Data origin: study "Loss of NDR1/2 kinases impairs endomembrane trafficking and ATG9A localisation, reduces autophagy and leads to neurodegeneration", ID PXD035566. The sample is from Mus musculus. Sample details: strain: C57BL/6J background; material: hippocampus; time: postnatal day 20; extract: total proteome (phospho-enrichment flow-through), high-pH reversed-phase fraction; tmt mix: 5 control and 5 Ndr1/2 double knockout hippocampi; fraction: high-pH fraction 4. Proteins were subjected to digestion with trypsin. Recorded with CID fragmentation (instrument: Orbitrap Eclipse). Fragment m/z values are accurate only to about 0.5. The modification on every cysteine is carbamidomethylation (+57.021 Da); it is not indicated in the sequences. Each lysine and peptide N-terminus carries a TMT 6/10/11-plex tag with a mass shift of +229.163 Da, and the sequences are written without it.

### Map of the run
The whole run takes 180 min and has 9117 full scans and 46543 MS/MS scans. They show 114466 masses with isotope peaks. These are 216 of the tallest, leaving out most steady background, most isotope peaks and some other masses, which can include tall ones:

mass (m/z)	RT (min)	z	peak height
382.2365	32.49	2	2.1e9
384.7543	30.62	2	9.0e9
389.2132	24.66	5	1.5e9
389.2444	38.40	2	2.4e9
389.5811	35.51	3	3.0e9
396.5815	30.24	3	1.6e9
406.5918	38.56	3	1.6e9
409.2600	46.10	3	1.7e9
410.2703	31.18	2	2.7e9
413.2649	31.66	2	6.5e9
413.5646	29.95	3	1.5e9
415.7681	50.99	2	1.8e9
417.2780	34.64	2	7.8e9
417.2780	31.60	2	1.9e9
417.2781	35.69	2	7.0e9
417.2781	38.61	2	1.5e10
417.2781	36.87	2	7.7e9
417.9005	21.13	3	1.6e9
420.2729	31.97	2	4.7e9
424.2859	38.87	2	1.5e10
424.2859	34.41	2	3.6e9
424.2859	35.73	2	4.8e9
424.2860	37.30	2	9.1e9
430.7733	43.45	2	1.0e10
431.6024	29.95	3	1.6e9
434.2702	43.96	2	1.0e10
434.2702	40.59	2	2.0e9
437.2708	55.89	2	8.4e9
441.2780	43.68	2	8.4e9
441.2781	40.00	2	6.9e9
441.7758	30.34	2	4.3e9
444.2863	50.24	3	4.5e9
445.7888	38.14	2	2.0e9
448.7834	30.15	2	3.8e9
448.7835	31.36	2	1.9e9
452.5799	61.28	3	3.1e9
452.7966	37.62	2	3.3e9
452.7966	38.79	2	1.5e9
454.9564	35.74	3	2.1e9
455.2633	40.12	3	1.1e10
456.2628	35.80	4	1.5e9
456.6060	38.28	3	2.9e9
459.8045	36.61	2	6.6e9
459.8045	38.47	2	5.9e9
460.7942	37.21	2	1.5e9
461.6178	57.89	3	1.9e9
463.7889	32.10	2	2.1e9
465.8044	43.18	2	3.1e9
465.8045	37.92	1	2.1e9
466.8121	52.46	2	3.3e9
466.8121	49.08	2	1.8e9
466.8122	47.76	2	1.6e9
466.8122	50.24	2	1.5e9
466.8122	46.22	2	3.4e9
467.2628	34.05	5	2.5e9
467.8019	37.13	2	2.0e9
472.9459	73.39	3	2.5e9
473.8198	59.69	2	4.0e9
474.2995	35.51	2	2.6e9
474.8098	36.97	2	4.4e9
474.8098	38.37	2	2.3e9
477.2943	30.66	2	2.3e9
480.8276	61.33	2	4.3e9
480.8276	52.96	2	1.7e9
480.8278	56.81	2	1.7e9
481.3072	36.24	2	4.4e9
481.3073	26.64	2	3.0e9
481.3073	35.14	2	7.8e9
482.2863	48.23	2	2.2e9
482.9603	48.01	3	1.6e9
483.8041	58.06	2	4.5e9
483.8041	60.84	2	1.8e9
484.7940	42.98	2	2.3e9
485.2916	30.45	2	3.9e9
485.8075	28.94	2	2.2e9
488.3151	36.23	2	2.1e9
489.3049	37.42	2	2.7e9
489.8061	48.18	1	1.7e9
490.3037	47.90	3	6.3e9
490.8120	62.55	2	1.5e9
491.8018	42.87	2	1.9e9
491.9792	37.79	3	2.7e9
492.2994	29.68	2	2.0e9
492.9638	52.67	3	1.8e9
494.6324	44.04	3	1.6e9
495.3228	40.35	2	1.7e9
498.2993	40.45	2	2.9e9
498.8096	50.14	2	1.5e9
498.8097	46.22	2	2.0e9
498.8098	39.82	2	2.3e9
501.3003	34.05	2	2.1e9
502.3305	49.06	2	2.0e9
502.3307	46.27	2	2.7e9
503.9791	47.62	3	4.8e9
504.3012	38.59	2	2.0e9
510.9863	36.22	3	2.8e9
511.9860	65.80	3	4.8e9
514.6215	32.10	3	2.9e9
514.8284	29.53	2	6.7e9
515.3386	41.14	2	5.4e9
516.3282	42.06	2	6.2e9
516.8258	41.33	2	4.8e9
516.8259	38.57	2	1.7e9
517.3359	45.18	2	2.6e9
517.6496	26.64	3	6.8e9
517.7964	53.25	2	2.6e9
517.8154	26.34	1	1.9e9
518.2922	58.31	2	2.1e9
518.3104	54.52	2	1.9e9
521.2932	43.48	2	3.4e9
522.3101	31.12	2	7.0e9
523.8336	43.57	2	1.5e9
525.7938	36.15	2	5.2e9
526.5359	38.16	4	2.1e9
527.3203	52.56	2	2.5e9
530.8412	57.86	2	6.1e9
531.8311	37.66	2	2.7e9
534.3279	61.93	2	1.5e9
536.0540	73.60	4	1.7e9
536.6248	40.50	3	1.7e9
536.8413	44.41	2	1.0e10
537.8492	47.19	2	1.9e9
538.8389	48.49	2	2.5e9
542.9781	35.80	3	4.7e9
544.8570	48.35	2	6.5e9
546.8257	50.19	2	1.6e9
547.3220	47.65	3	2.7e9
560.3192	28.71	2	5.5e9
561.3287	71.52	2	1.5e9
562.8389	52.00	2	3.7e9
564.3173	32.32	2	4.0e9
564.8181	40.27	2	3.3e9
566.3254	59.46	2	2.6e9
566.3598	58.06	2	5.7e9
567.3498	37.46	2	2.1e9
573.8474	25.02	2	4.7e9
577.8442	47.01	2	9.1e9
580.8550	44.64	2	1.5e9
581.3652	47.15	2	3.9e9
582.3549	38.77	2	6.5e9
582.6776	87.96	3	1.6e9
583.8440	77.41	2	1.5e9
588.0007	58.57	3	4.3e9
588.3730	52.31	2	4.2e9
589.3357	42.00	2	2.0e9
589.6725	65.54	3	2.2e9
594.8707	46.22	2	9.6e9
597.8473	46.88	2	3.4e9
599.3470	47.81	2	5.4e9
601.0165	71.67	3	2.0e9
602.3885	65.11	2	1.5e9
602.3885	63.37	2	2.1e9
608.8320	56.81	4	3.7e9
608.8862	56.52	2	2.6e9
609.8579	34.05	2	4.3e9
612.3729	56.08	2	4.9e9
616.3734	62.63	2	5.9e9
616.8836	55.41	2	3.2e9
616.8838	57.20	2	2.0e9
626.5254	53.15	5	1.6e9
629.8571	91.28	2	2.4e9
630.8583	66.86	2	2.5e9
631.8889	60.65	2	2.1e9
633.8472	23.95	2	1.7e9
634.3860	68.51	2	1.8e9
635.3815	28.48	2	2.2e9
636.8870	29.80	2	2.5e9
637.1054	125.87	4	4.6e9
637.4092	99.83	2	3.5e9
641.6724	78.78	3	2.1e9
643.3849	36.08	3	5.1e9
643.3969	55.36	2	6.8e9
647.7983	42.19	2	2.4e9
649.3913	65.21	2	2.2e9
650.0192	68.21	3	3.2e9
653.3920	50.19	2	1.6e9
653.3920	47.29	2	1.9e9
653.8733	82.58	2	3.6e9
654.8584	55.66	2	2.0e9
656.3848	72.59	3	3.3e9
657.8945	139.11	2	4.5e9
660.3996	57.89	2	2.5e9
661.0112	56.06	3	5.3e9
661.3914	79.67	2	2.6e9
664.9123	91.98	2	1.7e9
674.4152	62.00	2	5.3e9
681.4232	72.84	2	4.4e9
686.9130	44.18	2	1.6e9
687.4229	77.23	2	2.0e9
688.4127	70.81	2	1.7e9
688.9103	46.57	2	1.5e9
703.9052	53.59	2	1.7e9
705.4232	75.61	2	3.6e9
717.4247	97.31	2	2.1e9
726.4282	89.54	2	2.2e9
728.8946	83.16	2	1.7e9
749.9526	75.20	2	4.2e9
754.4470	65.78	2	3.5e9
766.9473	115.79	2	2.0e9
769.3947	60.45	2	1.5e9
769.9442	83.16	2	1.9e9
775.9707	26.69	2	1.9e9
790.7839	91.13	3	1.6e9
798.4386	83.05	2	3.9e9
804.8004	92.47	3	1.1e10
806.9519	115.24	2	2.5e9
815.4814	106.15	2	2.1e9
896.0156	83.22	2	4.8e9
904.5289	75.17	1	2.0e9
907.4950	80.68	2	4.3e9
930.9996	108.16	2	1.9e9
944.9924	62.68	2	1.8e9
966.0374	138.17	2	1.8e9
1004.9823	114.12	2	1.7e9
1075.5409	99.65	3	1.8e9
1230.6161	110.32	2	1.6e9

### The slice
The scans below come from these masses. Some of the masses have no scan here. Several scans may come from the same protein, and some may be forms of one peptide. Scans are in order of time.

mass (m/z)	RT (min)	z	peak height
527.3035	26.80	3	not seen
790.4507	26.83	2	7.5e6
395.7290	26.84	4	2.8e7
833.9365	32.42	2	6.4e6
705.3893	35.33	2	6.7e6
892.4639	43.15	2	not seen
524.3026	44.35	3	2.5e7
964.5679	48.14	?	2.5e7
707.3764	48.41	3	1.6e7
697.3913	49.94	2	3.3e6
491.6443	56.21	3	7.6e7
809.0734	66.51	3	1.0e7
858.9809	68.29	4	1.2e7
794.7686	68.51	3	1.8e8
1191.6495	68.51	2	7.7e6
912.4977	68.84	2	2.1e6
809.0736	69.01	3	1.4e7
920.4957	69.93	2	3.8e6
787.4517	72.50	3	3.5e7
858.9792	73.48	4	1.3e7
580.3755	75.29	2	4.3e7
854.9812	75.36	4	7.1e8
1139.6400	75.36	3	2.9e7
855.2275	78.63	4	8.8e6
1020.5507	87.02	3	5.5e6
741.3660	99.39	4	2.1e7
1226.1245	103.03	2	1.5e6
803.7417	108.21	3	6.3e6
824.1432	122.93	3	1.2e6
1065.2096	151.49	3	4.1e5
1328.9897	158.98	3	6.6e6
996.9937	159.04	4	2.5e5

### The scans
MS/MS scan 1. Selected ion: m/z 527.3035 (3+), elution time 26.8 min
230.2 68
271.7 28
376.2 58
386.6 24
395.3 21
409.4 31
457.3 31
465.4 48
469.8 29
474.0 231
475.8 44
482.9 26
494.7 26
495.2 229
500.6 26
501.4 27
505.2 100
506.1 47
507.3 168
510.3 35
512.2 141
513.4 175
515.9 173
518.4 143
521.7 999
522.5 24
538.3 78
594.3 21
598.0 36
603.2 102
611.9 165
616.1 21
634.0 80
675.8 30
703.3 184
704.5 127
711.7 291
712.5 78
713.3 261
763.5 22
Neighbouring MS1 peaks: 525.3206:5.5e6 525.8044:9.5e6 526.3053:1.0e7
Best hit: RRQFEEEK - almost certain, 99%
Protein: Septin-7 (Septin7, O55131)
Matched peaks:
376.2,y1
409.4,b4^2
474.0,b5^2
505.2,y2
521.7,prec-18^3
538.3,b6^2
598.0,y7^2
603.2,b7^2
763.5,y4

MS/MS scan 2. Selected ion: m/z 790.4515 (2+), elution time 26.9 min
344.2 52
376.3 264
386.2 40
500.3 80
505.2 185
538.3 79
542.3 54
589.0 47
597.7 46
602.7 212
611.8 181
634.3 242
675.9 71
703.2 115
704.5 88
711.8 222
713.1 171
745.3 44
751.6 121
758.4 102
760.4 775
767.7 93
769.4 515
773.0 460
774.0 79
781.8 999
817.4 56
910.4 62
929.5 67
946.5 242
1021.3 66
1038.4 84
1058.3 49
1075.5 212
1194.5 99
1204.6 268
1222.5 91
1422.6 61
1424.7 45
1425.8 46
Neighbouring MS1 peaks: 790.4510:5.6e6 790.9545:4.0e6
Same neutral mass as scan 1, in a different charge state and at about the same time. The peaks in common include scan 1's b6^2, b7^2, y1, y2 and y7^2.
Best hit: RRQFEEEK - almost certain, 99%
Protein: Septin-7 (Septin7, O55131)
Matched peaks:
376.3,y1
386.2,b1
505.2,y2
538.3,b6^2
542.3,b2
597.7,y7^2
602.7,b7^2
634.3,y3
745.3,y4-18
781.8,prec-18^2
817.4,b4
910.4,y5
929.5,b5-17
946.5,b5
1038.4,y6
1075.5,b6
1194.5,y7
1204.6,b7

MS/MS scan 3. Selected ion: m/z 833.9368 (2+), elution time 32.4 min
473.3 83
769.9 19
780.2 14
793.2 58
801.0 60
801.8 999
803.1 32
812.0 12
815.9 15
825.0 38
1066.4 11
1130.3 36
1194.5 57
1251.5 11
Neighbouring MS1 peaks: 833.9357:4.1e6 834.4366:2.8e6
Best hit: SVNCGTM(ox)AQPK - highly likely, 90%
Protein: Septin-7 (Septin7, O55131)
Matched peaks:
473.3,y2
825.0,prec-18^2
1066.4,b8
1194.5,b9

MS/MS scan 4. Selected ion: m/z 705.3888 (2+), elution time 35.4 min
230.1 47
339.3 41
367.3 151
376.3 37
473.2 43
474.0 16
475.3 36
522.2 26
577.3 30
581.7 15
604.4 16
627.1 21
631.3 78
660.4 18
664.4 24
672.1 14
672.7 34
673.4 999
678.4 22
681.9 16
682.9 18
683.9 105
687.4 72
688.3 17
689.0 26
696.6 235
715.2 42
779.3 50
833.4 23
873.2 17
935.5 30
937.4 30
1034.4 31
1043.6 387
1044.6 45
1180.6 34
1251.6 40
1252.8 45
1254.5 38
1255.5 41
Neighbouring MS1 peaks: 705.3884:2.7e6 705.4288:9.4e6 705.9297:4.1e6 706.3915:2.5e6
Best hit: SVTM(ox)DSAPK - about even, 40%
Protein: Intermembrane lipid transfer protein VPS13A (Vps13a, Q5H8C4), if the peptide is right
Matched peaks:
376.3,y1
473.2,y2
631.3,y4
664.4,b4
696.6,prec-18^2
779.3,b5
937.4,b7
1034.4,b8

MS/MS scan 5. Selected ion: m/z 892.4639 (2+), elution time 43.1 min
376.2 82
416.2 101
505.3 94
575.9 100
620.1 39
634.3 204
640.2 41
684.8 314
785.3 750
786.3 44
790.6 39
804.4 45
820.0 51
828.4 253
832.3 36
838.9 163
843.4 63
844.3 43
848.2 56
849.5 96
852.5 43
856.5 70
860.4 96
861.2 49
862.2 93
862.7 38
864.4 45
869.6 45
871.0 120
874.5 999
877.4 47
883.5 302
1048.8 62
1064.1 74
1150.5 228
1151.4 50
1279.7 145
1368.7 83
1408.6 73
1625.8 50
Best hit: ADW(diox)SSLSRDEK - highly likely, 90%
Protein: Cytochrome c oxidase subunit 4 isoform 1, mitochondrial (Cox4i1, P19783)
Matched peaks:
376.2,y1
416.2,b2
505.3,y2
575.9,y8^2
634.3,b3
684.8,y9^2
883.5,prec-18^2
1150.5,y8
1151.4,y8 M+1
1279.7,b9
1368.7,y9
1408.6,b10

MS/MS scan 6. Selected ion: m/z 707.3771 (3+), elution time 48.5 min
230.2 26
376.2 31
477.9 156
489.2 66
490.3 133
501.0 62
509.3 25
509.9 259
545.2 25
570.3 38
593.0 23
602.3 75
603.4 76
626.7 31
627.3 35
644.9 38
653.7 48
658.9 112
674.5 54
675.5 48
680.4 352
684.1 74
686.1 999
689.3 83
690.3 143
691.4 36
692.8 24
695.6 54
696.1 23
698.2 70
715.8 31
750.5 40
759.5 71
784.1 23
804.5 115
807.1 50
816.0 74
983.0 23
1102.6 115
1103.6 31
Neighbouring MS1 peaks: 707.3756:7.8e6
Best hit: RDAM(ox)PSDANLNSINK - almost certain, 99%
Protein: Protein phosphatase 3 catalytic subunit alpha (Ppp3ca, P63328)
Matched peaks:
376.2,y1
490.3,y2
509.9,b7^2
545.2,b8^2
602.3,b9^2
603.4,y3
658.9,b10^2
690.3,y4
715.8,b11^2
759.5,b12^2
804.5,y5
816.0,b13^2
1102.6,y8
1103.6,y8 M+1

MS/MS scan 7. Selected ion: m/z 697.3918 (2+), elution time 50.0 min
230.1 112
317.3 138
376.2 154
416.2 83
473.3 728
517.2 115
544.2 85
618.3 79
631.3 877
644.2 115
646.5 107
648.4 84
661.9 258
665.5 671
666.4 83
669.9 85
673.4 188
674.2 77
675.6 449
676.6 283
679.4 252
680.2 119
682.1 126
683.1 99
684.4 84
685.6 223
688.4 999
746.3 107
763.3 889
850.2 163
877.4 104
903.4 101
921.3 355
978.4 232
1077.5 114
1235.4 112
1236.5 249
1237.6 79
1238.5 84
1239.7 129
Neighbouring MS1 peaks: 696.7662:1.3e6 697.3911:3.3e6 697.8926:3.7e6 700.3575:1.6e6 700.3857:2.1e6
Best hit: SVTMDSAPK - almost certain, 99%
Protein: Intermembrane lipid transfer protein VPS13A (Vps13a, Q5H8C4)
Matched peaks:
317.3,b1
376.2,y1
416.2,b2
473.3,y2
517.2,b3
544.2,y3
631.3,y4
648.4,b4
688.4,prec-18^2
746.3,y5
763.3,b5
850.2,b6
877.4,y6
903.4,b7-18
921.3,b7
978.4,y7
1077.5,y8

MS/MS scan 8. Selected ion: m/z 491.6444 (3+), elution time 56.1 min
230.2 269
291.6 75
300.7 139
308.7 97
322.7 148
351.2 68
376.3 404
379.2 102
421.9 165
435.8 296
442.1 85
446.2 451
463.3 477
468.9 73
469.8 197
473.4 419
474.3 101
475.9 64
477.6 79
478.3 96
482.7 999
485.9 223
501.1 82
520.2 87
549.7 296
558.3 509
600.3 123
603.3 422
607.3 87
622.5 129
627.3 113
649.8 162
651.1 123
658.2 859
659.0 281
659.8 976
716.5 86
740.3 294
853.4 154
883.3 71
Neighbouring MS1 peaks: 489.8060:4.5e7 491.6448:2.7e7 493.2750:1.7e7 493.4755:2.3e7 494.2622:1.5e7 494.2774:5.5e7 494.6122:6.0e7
Best hit: ERELILNK - almost certain, 99%
Protein: Gamma-aminobutyric acid receptor subunit alpha-5 (Gabra5, Q8BHJ7)
Matched peaks:
322.7,b3^2
376.3,y1
379.2,b4^2
435.8,b5^2
485.9,prec-18^3
558.3,y7^2
603.3,y3
627.3,b3-17
716.5,y4

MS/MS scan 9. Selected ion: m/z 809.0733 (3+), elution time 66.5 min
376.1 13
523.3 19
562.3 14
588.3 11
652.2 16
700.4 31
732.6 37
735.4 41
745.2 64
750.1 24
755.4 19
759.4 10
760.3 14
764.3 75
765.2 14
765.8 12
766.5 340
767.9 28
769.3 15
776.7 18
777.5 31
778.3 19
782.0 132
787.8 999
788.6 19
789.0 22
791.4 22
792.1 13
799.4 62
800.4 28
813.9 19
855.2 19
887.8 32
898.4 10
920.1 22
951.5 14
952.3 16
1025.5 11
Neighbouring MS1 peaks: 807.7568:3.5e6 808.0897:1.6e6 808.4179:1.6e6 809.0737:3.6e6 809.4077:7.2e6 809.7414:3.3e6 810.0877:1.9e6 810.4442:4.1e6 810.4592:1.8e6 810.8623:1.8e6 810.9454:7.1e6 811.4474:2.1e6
Best hit: KMEMEM(diox)EQVFEM(ox)K - less likely, 30%; KM(diox)EMEMEQVFEM(ox)K - less likely, 30%; KMEM(diox)EMEQVFEM(ox)K - less likely, 30%
Too few site-determining ions to place the modification firmly.
Protein: Septin-7 (Septin7, O55131)
Matched peaks, taking the likeliest candidate:
764.3,b8^2
799.4,y4
800.4,y4 M+1
887.8,b10^2
920.1,y12^2

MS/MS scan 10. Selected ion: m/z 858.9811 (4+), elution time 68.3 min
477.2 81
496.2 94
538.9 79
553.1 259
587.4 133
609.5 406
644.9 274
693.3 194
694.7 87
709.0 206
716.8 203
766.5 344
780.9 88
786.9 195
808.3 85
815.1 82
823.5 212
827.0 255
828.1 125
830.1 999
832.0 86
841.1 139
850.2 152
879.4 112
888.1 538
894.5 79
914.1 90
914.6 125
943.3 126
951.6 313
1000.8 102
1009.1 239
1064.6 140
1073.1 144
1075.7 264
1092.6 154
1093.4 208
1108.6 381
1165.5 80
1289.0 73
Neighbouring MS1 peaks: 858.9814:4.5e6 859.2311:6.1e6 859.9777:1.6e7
Best hit: KP(ox)YQLIAQDNEPEKPVADSETK - more likely than not, 70%
Protein: Excitatory amino acid transporter 1 (Slc1a3, P56564), if the peptide is right
Matched peaks:
477.2,y2
496.2,b4^2
553.1,b5^2
587.4,b1
609.5,b6^2
644.9,b7^2
693.3,y4
709.0,b8^2
716.8,y9^2
766.5,b9^2
786.9,b14^3
808.3,y5
823.5,b10^2
830.1,y11^2
879.4,y6
888.1,b11^2
894.5,y12^2
951.6,y13^2
1009.1,y14^2
1073.1,y15^2
1075.7,y8
1108.6,y16^2
1165.5,y17^2
1289.0,b7

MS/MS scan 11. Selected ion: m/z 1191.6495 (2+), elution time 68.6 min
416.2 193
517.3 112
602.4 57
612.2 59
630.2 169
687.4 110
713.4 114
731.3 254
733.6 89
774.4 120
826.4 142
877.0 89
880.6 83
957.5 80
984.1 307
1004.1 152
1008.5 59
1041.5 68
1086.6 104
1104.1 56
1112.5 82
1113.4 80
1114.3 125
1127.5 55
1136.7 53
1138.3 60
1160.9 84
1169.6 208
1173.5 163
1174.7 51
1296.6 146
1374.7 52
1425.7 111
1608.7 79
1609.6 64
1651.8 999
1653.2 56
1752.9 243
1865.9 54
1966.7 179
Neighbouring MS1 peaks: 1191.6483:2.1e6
Best hit: ADTLTPEECQQFKK - almost certain, 99%
Protein: Septin-7 (Septin7, O55131)
Matched peaks:
416.2,b2
517.3,b3
602.4,a4
612.2,b4-18
630.2,b4
713.4,b5-18 or y7^2
731.3,b5
733.6,y2
826.4,y9^2
877.0,y10^2
880.6,y3
957.5,b7
984.1,y12^2
1004.1,b13^2
1008.5,y4
1041.5,y13^2
1086.6,b8
1136.7,y5
1296.6,y6
1374.7,b10
1425.7,y7
1651.8,y9
1752.9,y10
1865.9,y11
1966.7,y12

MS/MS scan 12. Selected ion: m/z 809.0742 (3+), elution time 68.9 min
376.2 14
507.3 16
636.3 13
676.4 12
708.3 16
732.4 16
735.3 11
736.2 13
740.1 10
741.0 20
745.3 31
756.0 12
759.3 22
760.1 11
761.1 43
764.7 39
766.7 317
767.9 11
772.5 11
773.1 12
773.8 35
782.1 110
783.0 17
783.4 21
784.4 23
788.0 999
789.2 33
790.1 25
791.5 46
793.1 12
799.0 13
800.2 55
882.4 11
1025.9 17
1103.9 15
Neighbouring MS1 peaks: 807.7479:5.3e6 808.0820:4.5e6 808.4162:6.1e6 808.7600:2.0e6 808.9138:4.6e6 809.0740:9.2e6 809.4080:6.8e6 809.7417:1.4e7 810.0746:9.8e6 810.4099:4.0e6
Best hit: KM(diox)EM(ox)EMEQVFEMK - less likely, 30%; KM(diox)EMEM(ox)EQVFEMK - less likely, 10%
Too few site-determining ions to place the modification firmly.
Protein: Septin-7 (Septin7, O55131), if the peptide is right
Matched peaks, taking the likeliest candidate:
773.8,y10^2
783.4,y4

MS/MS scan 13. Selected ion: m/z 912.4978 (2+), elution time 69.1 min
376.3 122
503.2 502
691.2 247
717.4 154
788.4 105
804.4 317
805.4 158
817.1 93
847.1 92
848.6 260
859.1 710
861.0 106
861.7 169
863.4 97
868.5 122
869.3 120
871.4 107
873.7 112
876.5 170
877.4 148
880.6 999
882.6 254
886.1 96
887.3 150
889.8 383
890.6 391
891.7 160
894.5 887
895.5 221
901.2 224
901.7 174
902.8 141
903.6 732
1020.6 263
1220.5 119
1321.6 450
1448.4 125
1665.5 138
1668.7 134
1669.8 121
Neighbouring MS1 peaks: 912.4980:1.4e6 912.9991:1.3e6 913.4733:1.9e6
Best hit: ASDTSITW(ox)NNLK - about even, 60%
Protein: Serotransferrin (Tf, Q921I1), if the peptide is right
Matched peaks:
376.3,y1
503.2,b3
691.2,b5
717.4,y4
804.4,b6
805.4,b6 M+1
887.3,b7-18
903.6,prec-18^2
1020.6,y6
1220.5,y8
1321.6,y9
1448.4,b11

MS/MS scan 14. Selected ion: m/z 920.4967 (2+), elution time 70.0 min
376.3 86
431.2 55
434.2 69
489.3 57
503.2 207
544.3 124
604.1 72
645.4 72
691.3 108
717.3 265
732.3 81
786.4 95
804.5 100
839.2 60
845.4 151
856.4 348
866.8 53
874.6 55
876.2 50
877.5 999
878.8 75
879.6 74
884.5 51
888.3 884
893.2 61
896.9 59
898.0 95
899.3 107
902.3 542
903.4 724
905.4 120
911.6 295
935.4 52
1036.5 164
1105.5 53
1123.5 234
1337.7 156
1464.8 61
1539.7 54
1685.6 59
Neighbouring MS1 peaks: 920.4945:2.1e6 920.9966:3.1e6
Best hit: ASDTSITW(diox)NNLK - highly likely, 90%
Protein: Serotransferrin (Tf, Q921I1)
Matched peaks:
376.3,y1
489.3,y2
503.2,b3
691.3,b5
717.3,y4
786.4,b6-18
804.5,b6
877.5,a7
905.4,b7
911.6,prec-18^2
935.4,y5
1036.5,y6
1105.5,b8-18
1123.5,b8
1337.7,y9
1464.8,b11
1539.7,y11

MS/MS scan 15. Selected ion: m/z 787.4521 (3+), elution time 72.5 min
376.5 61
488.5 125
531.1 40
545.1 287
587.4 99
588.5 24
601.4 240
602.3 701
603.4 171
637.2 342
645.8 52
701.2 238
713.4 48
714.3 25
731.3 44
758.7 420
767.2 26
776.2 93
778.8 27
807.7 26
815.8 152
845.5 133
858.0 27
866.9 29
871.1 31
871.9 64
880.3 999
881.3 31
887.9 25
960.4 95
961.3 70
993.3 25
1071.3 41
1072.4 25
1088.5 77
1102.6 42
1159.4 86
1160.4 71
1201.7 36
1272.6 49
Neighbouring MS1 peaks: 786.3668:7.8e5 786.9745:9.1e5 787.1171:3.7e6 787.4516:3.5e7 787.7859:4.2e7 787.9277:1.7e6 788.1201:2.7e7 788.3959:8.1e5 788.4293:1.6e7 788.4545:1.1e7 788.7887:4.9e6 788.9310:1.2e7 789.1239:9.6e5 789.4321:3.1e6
Best hit: KPYQLIAQDNEPEK - almost certain, 99%
Protein: Excitatory amino acid transporter 1 (Slc1a3, P56564)
Matched peaks:
488.5,b4^2
545.1,y7^2 or b5^2
587.4,b1
588.5,b1 M+1
601.4,b6^2
602.3,y3
603.4,y3 M+1
637.2,y9^2 or b7^2
701.2,b8^2
713.4,y4-18
731.3,y4
758.7,b9^2
815.8,b10^2
845.5,y5
880.3,b11^2
960.4,y6
961.3,y6 M+1
1159.4,y8
1160.4,y8 M+1
1201.7,b6
1272.6,y9

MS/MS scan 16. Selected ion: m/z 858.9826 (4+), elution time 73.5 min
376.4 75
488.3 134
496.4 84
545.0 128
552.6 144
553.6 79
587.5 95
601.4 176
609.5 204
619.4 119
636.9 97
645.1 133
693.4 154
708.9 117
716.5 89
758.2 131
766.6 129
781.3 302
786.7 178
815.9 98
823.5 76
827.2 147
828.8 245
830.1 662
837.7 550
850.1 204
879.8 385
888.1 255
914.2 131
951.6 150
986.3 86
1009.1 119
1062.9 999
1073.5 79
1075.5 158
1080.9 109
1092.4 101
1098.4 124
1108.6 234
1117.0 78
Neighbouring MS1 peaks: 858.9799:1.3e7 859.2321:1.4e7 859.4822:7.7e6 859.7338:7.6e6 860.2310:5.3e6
Best hit: KP(ox)YQLIAQDNEPEKPVADSETK - about even, 60%
Protein: Excitatory amino acid transporter 1 (Slc1a3, P56564), if the peptide is right
Matched peaks:
376.4,y1
496.4,b4^2
587.5,b1
609.5,b6^2
645.1,b7^2
693.4,y4
708.9,b8^2
766.6,b9^2
823.5,b10^2
830.1,y11^2
888.1,b11^2
951.6,y13^2
1009.1,y14^2
1073.5,y15^2
1075.5,y8
1108.6,y16^2

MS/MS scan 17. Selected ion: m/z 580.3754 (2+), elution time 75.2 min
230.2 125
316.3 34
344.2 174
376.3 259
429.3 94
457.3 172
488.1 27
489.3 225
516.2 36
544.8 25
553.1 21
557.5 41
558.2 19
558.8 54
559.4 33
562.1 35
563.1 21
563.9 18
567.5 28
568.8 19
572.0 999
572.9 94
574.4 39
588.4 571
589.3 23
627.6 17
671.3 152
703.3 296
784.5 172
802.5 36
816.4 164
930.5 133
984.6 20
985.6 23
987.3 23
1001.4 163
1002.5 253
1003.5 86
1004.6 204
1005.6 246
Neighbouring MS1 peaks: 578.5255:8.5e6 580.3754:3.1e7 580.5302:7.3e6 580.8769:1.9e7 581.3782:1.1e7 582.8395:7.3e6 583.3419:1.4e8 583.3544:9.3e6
Best hit: TGTVPVK - about even, 40%
Protein: Ring finger protein 8 (Rnf8, A0A3Q4EGU3), if the peptide is right
Matched peaks:
376.3,y1
457.3,y2-18
489.3,b3
588.4,b4
589.3,b4 M+1
671.3,y4
784.5,b6

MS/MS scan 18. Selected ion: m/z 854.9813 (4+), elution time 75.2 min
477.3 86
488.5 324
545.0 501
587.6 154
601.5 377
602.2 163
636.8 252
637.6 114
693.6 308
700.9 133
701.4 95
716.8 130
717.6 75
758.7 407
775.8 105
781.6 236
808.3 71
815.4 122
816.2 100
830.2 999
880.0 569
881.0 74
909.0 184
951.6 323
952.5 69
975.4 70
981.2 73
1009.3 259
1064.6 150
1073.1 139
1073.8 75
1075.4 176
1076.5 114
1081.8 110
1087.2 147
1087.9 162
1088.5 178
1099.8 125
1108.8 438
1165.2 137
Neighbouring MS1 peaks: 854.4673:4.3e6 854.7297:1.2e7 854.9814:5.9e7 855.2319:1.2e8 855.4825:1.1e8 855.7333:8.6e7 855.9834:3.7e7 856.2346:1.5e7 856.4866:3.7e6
Compared with scan 15, the neutral mass is about 1056.56 Da heavier. The peaks in common include scan 15's b1, b4^2, b6^2, b8^2, b9^2 and b11^2.
Best hit: KPYQLIAQDNEPEKPVADSETK - almost certain, 99%
Protein: Excitatory amino acid transporter 1 (Slc1a3, P56564)
Matched peaks:
477.3,y2
488.5,b4^2
545.0,b5^2
587.6,b1
601.5,b6^2
636.8,b7^2
693.6,y4
700.9,b8^2
758.7,b9^2
781.6,y10^2 or b14^3
808.3,y5
830.2,y11^2
880.0,b11^2
909.0,b18^3
951.6,y13^2
975.4,b4
981.2,b20^3
1009.3,y14^2
1073.1,y15^2
1075.4,y8
1076.5,y8 M+1
1088.5,b5
1099.8,y16-18^2
1108.8,y16^2
1165.2,y17^2

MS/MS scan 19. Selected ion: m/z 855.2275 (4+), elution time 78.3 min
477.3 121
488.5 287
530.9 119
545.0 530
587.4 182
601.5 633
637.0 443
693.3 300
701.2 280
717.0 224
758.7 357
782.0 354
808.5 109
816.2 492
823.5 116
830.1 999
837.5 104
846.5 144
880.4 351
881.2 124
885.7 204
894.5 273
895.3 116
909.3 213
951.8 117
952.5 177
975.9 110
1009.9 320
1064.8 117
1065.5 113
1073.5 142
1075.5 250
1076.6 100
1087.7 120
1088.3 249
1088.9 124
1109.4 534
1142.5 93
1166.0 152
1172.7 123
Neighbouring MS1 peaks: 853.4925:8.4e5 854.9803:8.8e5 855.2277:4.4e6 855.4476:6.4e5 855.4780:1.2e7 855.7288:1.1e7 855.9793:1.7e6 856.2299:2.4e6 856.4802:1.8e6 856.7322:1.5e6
Against scan 18, this peptide measures about 0.98 Da heavier. The peaks in common include that scan's b11^2, b18^3, y2, y4, y5, y8, y11^2 and y15^2.
Best hit: KPYQLIAQDN(deam)EPEKPVADSETK - more likely than not, 75%; KPYQLIAQ(deam)DNEPEKPVADSETK - less likely, 20%
Too few site-determining ions to place the modification firmly.
Protein: Excitatory amino acid transporter 1 (Slc1a3, P56564)
Matched peaks, taking the likeliest candidate:
477.3,y2
488.5,b4^2
545.0,b5^2
587.4,b1
601.5,b6^2
637.0,b7^2
693.3,y4
717.0,y9^2
758.7,b9^2
782.0,b14^3
808.5,y5
816.2,b10^2
830.1,y11^2
880.4,b11^2
894.5,y12^2
909.3,b18^3
1009.9,y14^2
1073.5,y15^2
1075.5,y8
1076.6,y8 M+1
1109.4,y16^2
1166.0,y17^2

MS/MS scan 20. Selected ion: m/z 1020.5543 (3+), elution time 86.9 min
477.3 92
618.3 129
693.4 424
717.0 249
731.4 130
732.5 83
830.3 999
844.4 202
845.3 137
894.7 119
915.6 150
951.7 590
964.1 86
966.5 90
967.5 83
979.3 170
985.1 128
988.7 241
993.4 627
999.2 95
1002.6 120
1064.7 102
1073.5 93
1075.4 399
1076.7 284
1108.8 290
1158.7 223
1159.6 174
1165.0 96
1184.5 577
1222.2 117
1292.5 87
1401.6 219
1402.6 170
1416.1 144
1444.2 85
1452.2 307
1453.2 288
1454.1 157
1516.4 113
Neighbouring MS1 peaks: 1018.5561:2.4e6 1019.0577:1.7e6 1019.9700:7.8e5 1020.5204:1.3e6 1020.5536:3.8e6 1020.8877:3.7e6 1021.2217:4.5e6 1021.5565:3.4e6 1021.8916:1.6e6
Against scan 18, the neutral mass is about 357.26 Da lighter. Shared peaks include scan 18's y2, y4, y8, y11^2, y13^2, y15^2, y16^2 and y17^2. Moved by the same mass: scan 18's b4 to 618.3 (b3 here), b5 to 731.4 (b4 here).
Best hit: PYQLIAQDNEPEKPVADSETK - almost certain, 99%
Protein: Excitatory amino acid transporter 1 (Slc1a3, P56564)
Matched peaks:
477.3,y2
618.3,b3
693.4,y4
717.0,y9^2
731.4,b4
830.3,y11^2
844.4,b5
845.3,b5 M+1
894.7,y12^2
915.6,b6
951.7,y13^2
993.4,b13^2
1073.5,y15^2
1075.4,y8
1108.8,y16^2
1158.7,b8
1159.6,b8 M+1
1165.0,y17^2
1184.5,b17^2
1292.5,b19^2
1401.6,b10
1402.6,b10 M+1

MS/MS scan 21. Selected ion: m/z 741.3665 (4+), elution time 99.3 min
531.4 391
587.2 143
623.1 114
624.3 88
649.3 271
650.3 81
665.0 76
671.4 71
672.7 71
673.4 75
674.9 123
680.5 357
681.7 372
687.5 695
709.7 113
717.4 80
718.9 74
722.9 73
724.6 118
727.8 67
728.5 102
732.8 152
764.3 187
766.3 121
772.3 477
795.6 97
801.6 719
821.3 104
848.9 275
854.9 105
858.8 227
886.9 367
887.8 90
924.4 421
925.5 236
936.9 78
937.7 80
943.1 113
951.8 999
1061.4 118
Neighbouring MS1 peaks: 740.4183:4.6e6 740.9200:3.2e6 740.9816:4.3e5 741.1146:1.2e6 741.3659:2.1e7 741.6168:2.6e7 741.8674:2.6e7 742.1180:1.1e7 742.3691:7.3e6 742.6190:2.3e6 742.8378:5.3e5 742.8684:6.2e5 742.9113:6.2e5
Best hit: GRQYPWGVAEVENGEHCDFTILR - almost certain, 99%
Protein: Septin-7 (Septin7, O55131)
Matched peaks:
531.4,y8^2
623.1,b9^2
624.3,y10^2 or y16-18^3
649.3,y5
650.3,y5 M+1
680.5,b16^3
681.7,y11^2
687.5,b10^2
717.4,b4-17
764.3,y6
772.3,b18^3
795.6,y13^2
801.6,b12^2
821.3,b19^3
854.9,b20^3
858.8,b13^2
886.9,b14^2
924.4,y7
925.5,y7 M+1
951.8,b15^2
1061.4,y8

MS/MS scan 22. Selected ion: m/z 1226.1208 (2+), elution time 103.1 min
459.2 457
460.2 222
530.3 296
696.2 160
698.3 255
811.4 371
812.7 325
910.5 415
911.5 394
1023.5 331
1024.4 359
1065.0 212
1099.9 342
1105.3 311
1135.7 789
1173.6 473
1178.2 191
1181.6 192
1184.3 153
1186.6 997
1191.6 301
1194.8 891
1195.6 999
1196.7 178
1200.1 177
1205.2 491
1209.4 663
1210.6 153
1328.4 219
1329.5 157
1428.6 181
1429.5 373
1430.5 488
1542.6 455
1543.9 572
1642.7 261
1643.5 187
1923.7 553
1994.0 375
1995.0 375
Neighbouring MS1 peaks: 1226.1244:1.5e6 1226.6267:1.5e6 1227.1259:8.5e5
Best hit: NDAPALVITTQCEICCK - almost certain, 99%
Protein: Intermembrane lipid transfer protein VPS13A (Vps13a, Q5H8C4)
Matched peaks:
459.2,b2
530.3,b3
696.2,y3
698.3,b5
811.4,b6
910.5,b7
1023.5,b8
1428.6,y9
1642.7,b13

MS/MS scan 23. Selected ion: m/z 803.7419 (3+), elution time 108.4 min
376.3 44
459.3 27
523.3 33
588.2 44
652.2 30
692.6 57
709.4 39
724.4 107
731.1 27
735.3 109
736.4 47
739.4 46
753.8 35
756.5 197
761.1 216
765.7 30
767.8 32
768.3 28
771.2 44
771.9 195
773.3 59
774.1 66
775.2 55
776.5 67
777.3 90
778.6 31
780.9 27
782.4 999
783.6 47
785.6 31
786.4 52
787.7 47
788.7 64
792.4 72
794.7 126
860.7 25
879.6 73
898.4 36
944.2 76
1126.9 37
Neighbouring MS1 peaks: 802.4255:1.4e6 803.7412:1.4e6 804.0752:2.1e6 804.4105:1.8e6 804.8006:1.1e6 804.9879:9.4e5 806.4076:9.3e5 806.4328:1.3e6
Best hit: KMEMEM(ox)EQVFEM(ox)K - less likely, 35%; KMEM(ox)EMEQVFEM(ox)K - less likely, 30%; KM(ox)EMEMEQVFEM(ox)K - less likely, 25%
Too few site-determining ions to place the modification firmly.
Protein: Septin-7 (Septin7, O55131)
Matched peaks, taking the likeliest candidate:
376.3,y1
523.3,y2
692.6,b7^2
756.5,b8^2
879.6,b10^2
898.4,y5
944.2,b11^2

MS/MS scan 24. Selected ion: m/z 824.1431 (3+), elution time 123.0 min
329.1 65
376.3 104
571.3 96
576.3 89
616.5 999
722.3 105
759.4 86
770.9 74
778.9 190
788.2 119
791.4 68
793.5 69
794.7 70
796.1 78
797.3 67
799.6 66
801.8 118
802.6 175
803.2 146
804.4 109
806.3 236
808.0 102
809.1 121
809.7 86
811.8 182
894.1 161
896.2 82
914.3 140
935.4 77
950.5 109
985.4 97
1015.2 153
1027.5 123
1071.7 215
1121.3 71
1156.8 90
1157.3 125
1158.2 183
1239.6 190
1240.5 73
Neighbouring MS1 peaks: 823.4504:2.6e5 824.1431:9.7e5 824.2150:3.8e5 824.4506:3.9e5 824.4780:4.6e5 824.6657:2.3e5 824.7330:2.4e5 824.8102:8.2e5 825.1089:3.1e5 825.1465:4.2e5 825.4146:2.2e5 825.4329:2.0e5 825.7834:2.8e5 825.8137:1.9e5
Best hit: VLEITELPDGITRVEAEK - almost certain, 99%
Protein: R3H domain containing 1 (R3hdm1, E9Q9Q2)
Matched peaks:
329.1,b1
376.3,y1
571.3,b3
576.3,y3
616.5,y9^2
722.3,y11^2
778.9,y12^2
894.1,y14^2
914.3,b6
950.5,y15^2
1015.2,y16^2
1027.5,b7
1071.7,y17^2
1239.6,b9
1240.5,b9 M+1

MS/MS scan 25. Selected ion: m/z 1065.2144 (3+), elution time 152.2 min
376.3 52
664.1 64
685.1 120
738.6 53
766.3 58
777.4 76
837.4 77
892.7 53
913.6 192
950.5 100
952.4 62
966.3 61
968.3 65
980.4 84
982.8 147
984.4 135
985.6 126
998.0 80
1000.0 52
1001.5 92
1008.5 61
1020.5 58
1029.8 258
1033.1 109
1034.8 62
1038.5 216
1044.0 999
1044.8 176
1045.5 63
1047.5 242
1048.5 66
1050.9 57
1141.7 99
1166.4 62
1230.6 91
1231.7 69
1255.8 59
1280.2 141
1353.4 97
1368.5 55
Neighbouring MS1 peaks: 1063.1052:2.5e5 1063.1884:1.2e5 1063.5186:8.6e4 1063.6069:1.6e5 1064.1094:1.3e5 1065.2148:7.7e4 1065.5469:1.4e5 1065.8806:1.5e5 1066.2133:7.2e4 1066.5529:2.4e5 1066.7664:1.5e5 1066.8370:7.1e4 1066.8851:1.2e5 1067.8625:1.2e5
Best hit: NLLDIDAPVTVCGDIHGQ(deam)FFDLM(ox)K - about even, 55%; N(deam)LLDIDAPVTVCGDIHGQFFDLM(ox)K - less likely, 10%
Too few site-determining ions to place the modification firmly.
Protein: Protein phosphatase 3 catalytic subunit alpha (Ppp3ca, P63328), if the peptide is right
Matched peaks, taking the likeliest candidate:
376.3,y1
685.1,y9^2 or b4
913.6,b15^2 or b6
984.4,b7
1001.5,b17-18^2
1045.5,y6
1368.5,y9

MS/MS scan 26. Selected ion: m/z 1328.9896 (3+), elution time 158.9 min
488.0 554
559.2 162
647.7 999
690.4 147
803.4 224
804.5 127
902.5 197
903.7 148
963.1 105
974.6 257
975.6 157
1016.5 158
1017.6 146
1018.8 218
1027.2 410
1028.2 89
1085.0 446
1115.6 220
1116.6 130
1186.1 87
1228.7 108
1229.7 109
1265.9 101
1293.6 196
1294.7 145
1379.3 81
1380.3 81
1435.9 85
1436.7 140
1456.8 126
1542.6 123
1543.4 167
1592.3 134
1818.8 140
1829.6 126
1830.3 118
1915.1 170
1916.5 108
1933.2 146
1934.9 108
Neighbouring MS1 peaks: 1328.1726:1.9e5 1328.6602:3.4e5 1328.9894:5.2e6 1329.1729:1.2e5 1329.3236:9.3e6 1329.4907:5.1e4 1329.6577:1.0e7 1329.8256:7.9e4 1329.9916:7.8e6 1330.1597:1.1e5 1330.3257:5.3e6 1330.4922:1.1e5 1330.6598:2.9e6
Best hit: VTEMLVNVLNICSDDELGSEEDGFDGATAAARK - highly likely, 90%
Protein: Protein phosphatase 3 catalytic subunit alpha (Ppp3ca, P63328)
Matched peaks:
488.0,y8^2
559.2,b3
647.7,y11^2
690.4,b4
803.4,b5
804.5,b5 M+1
902.5,b6
974.6,y8
975.6,y8 M+1
1016.5,b7
1027.2,y18^2
1115.6,b8
1228.7,b9
1265.9,y22^2
1293.6,y11
1294.7,y11 M+1
1379.3,y24^2
1435.9,y25^2
1542.6,y27^2

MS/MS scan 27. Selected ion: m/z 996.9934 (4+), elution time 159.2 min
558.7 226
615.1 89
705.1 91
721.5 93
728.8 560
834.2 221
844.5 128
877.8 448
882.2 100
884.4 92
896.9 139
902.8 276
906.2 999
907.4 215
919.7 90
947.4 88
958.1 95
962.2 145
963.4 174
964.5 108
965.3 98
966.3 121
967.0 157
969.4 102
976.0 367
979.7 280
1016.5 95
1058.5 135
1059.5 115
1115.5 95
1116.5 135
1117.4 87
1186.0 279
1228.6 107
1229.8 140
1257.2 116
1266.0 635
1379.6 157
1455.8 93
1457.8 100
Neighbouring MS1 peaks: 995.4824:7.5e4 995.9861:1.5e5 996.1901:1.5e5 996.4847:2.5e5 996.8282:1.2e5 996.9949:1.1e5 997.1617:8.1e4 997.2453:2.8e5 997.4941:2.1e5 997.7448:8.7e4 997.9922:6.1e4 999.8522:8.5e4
Same neutral mass as scan 26, at another charge and at about the same time. Shared peaks include scan 26's b7, b8, b9, y22^2 and y24^2.
Best hit: VTEMLVNVLNICSDDELGSEEDGFDGATAAARK - highly likely, 90%
Protein: Protein phosphatase 3 catalytic subunit alpha (Ppp3ca, P63328)
Matched peaks:
705.1,y12^2
728.8,b11^2
834.2,y14^2
877.8,y15^2
906.2,y16^2
1016.5,b7
1115.5,b8
1116.5,b18^2
1186.0,y21^2 or y31^3
1228.6,b9
1266.0,y22^2
1379.6,y24^2
1455.8,b11

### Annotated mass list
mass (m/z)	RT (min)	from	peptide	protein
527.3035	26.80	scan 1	RRQFEEEK	Septin7
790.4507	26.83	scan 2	RRQFEEEK	Septin7
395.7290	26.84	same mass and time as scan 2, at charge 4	RRQFEEEK	Septin7
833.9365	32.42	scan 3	SVNCGTM(ox)AQPK	Septin7
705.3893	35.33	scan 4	SVTM(ox)DSAPK (only a guess)	Vps13a, if the peptide is right
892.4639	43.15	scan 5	ADW(diox)SSLSRDEK	Cox4i1
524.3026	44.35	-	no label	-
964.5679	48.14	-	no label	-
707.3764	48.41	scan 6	RDAM(ox)PSDANLNSINK	Ppp3ca
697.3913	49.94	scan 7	SVTMDSAPK	Vps13a
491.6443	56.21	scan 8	ERELILNK	Gabra5
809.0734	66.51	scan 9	KMEMEM(diox)EQVFEM(ox)K (site uncertain)	Septin7
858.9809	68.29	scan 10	KP(ox)YQLIAQDNEPEKPVADSETK (uncertain)	Slc1a3, if the peptide is right
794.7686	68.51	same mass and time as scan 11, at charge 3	ADTLTPEECQQFKK	Septin7
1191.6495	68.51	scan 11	ADTLTPEECQQFKK	Septin7
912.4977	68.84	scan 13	ASDTSITW(ox)NNLK (uncertain)	Tf, if the peptide is right
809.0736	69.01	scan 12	KM(diox)EM(ox)EMEQVFEMK (only a guess)	Septin7, if the peptide is right
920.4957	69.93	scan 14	ASDTSITW(diox)NNLK	Tf
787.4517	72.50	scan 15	KPYQLIAQDNEPEK	Slc1a3
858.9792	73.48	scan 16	KP(ox)YQLIAQDNEPEKPVADSETK (uncertain)	Slc1a3, if the peptide is right
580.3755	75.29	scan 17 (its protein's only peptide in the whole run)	TGTVPVK (only a guess)	Rnf8, if the peptide is right (rests on one peptide)
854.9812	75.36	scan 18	KPYQLIAQDNEPEKPVADSETK	Slc1a3
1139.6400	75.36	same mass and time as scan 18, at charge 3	KPYQLIAQDNEPEKPVADSETK	Slc1a3
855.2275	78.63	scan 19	KPYQLIAQDN(deam)EPEKPVADSETK (site uncertain)	Slc1a3
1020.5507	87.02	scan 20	PYQLIAQDNEPEKPVADSETK	Slc1a3
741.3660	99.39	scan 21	GRQYPWGVAEVENGEHCDFTILR	Septin7
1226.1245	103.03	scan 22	NDAPALVITTQCEICCK	Vps13a
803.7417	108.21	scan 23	KMEMEM(ox)EQVFEM(ox)K (site uncertain)	Septin7
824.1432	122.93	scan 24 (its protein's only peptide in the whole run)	VLEITELPDGITRVEAEK	R3hdm1 (rests on one peptide)
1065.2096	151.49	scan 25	NLLDIDAPVTVCGDIHGQ(deam)FFDLM(ox)K (uncertain)	Ppp3ca, if the peptide is right
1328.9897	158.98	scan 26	VTEMLVNVLNICSDDELGSEEDGFDGATAAARK	Ppp3ca
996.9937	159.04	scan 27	VTEMLVNVLNICSDDELGSEEDGFDGATAAARK	Ppp3ca

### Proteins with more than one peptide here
- Scans 1, 2, 3, 9, 11, 21 and 23: 5 peptides of Septin-7 (Septin7, O55131). These scans cover residues 14-24, 195-208, 263-285, 351-363 and 400-407 of its 436 residues. Scan 12 may belong here too.
- Scans 6, 26 and 27: 2 peptides of Protein phosphatase 3 catalytic subunit alpha (Ppp3ca, P63328). These scans cover residues 361-393 and 487-501 of its 521 residues. Scan 25 may belong here too.
- Scans 7 and 22: 2 peptides of Intermembrane lipid transfer protein VPS13A (Vps13a, Q5H8C4). These scans cover residues 1565-1581 and 2665-2673 of its 3166 residues. Scan 4 may belong here too.
- Scans 15, 18, 19 and 20: 3 peptides of Excitatory amino acid transporter 1 (Slc1a3, P56564). These scans cover residues 521-542 of its 543 residues. Scans 10 and 16 may belong here too.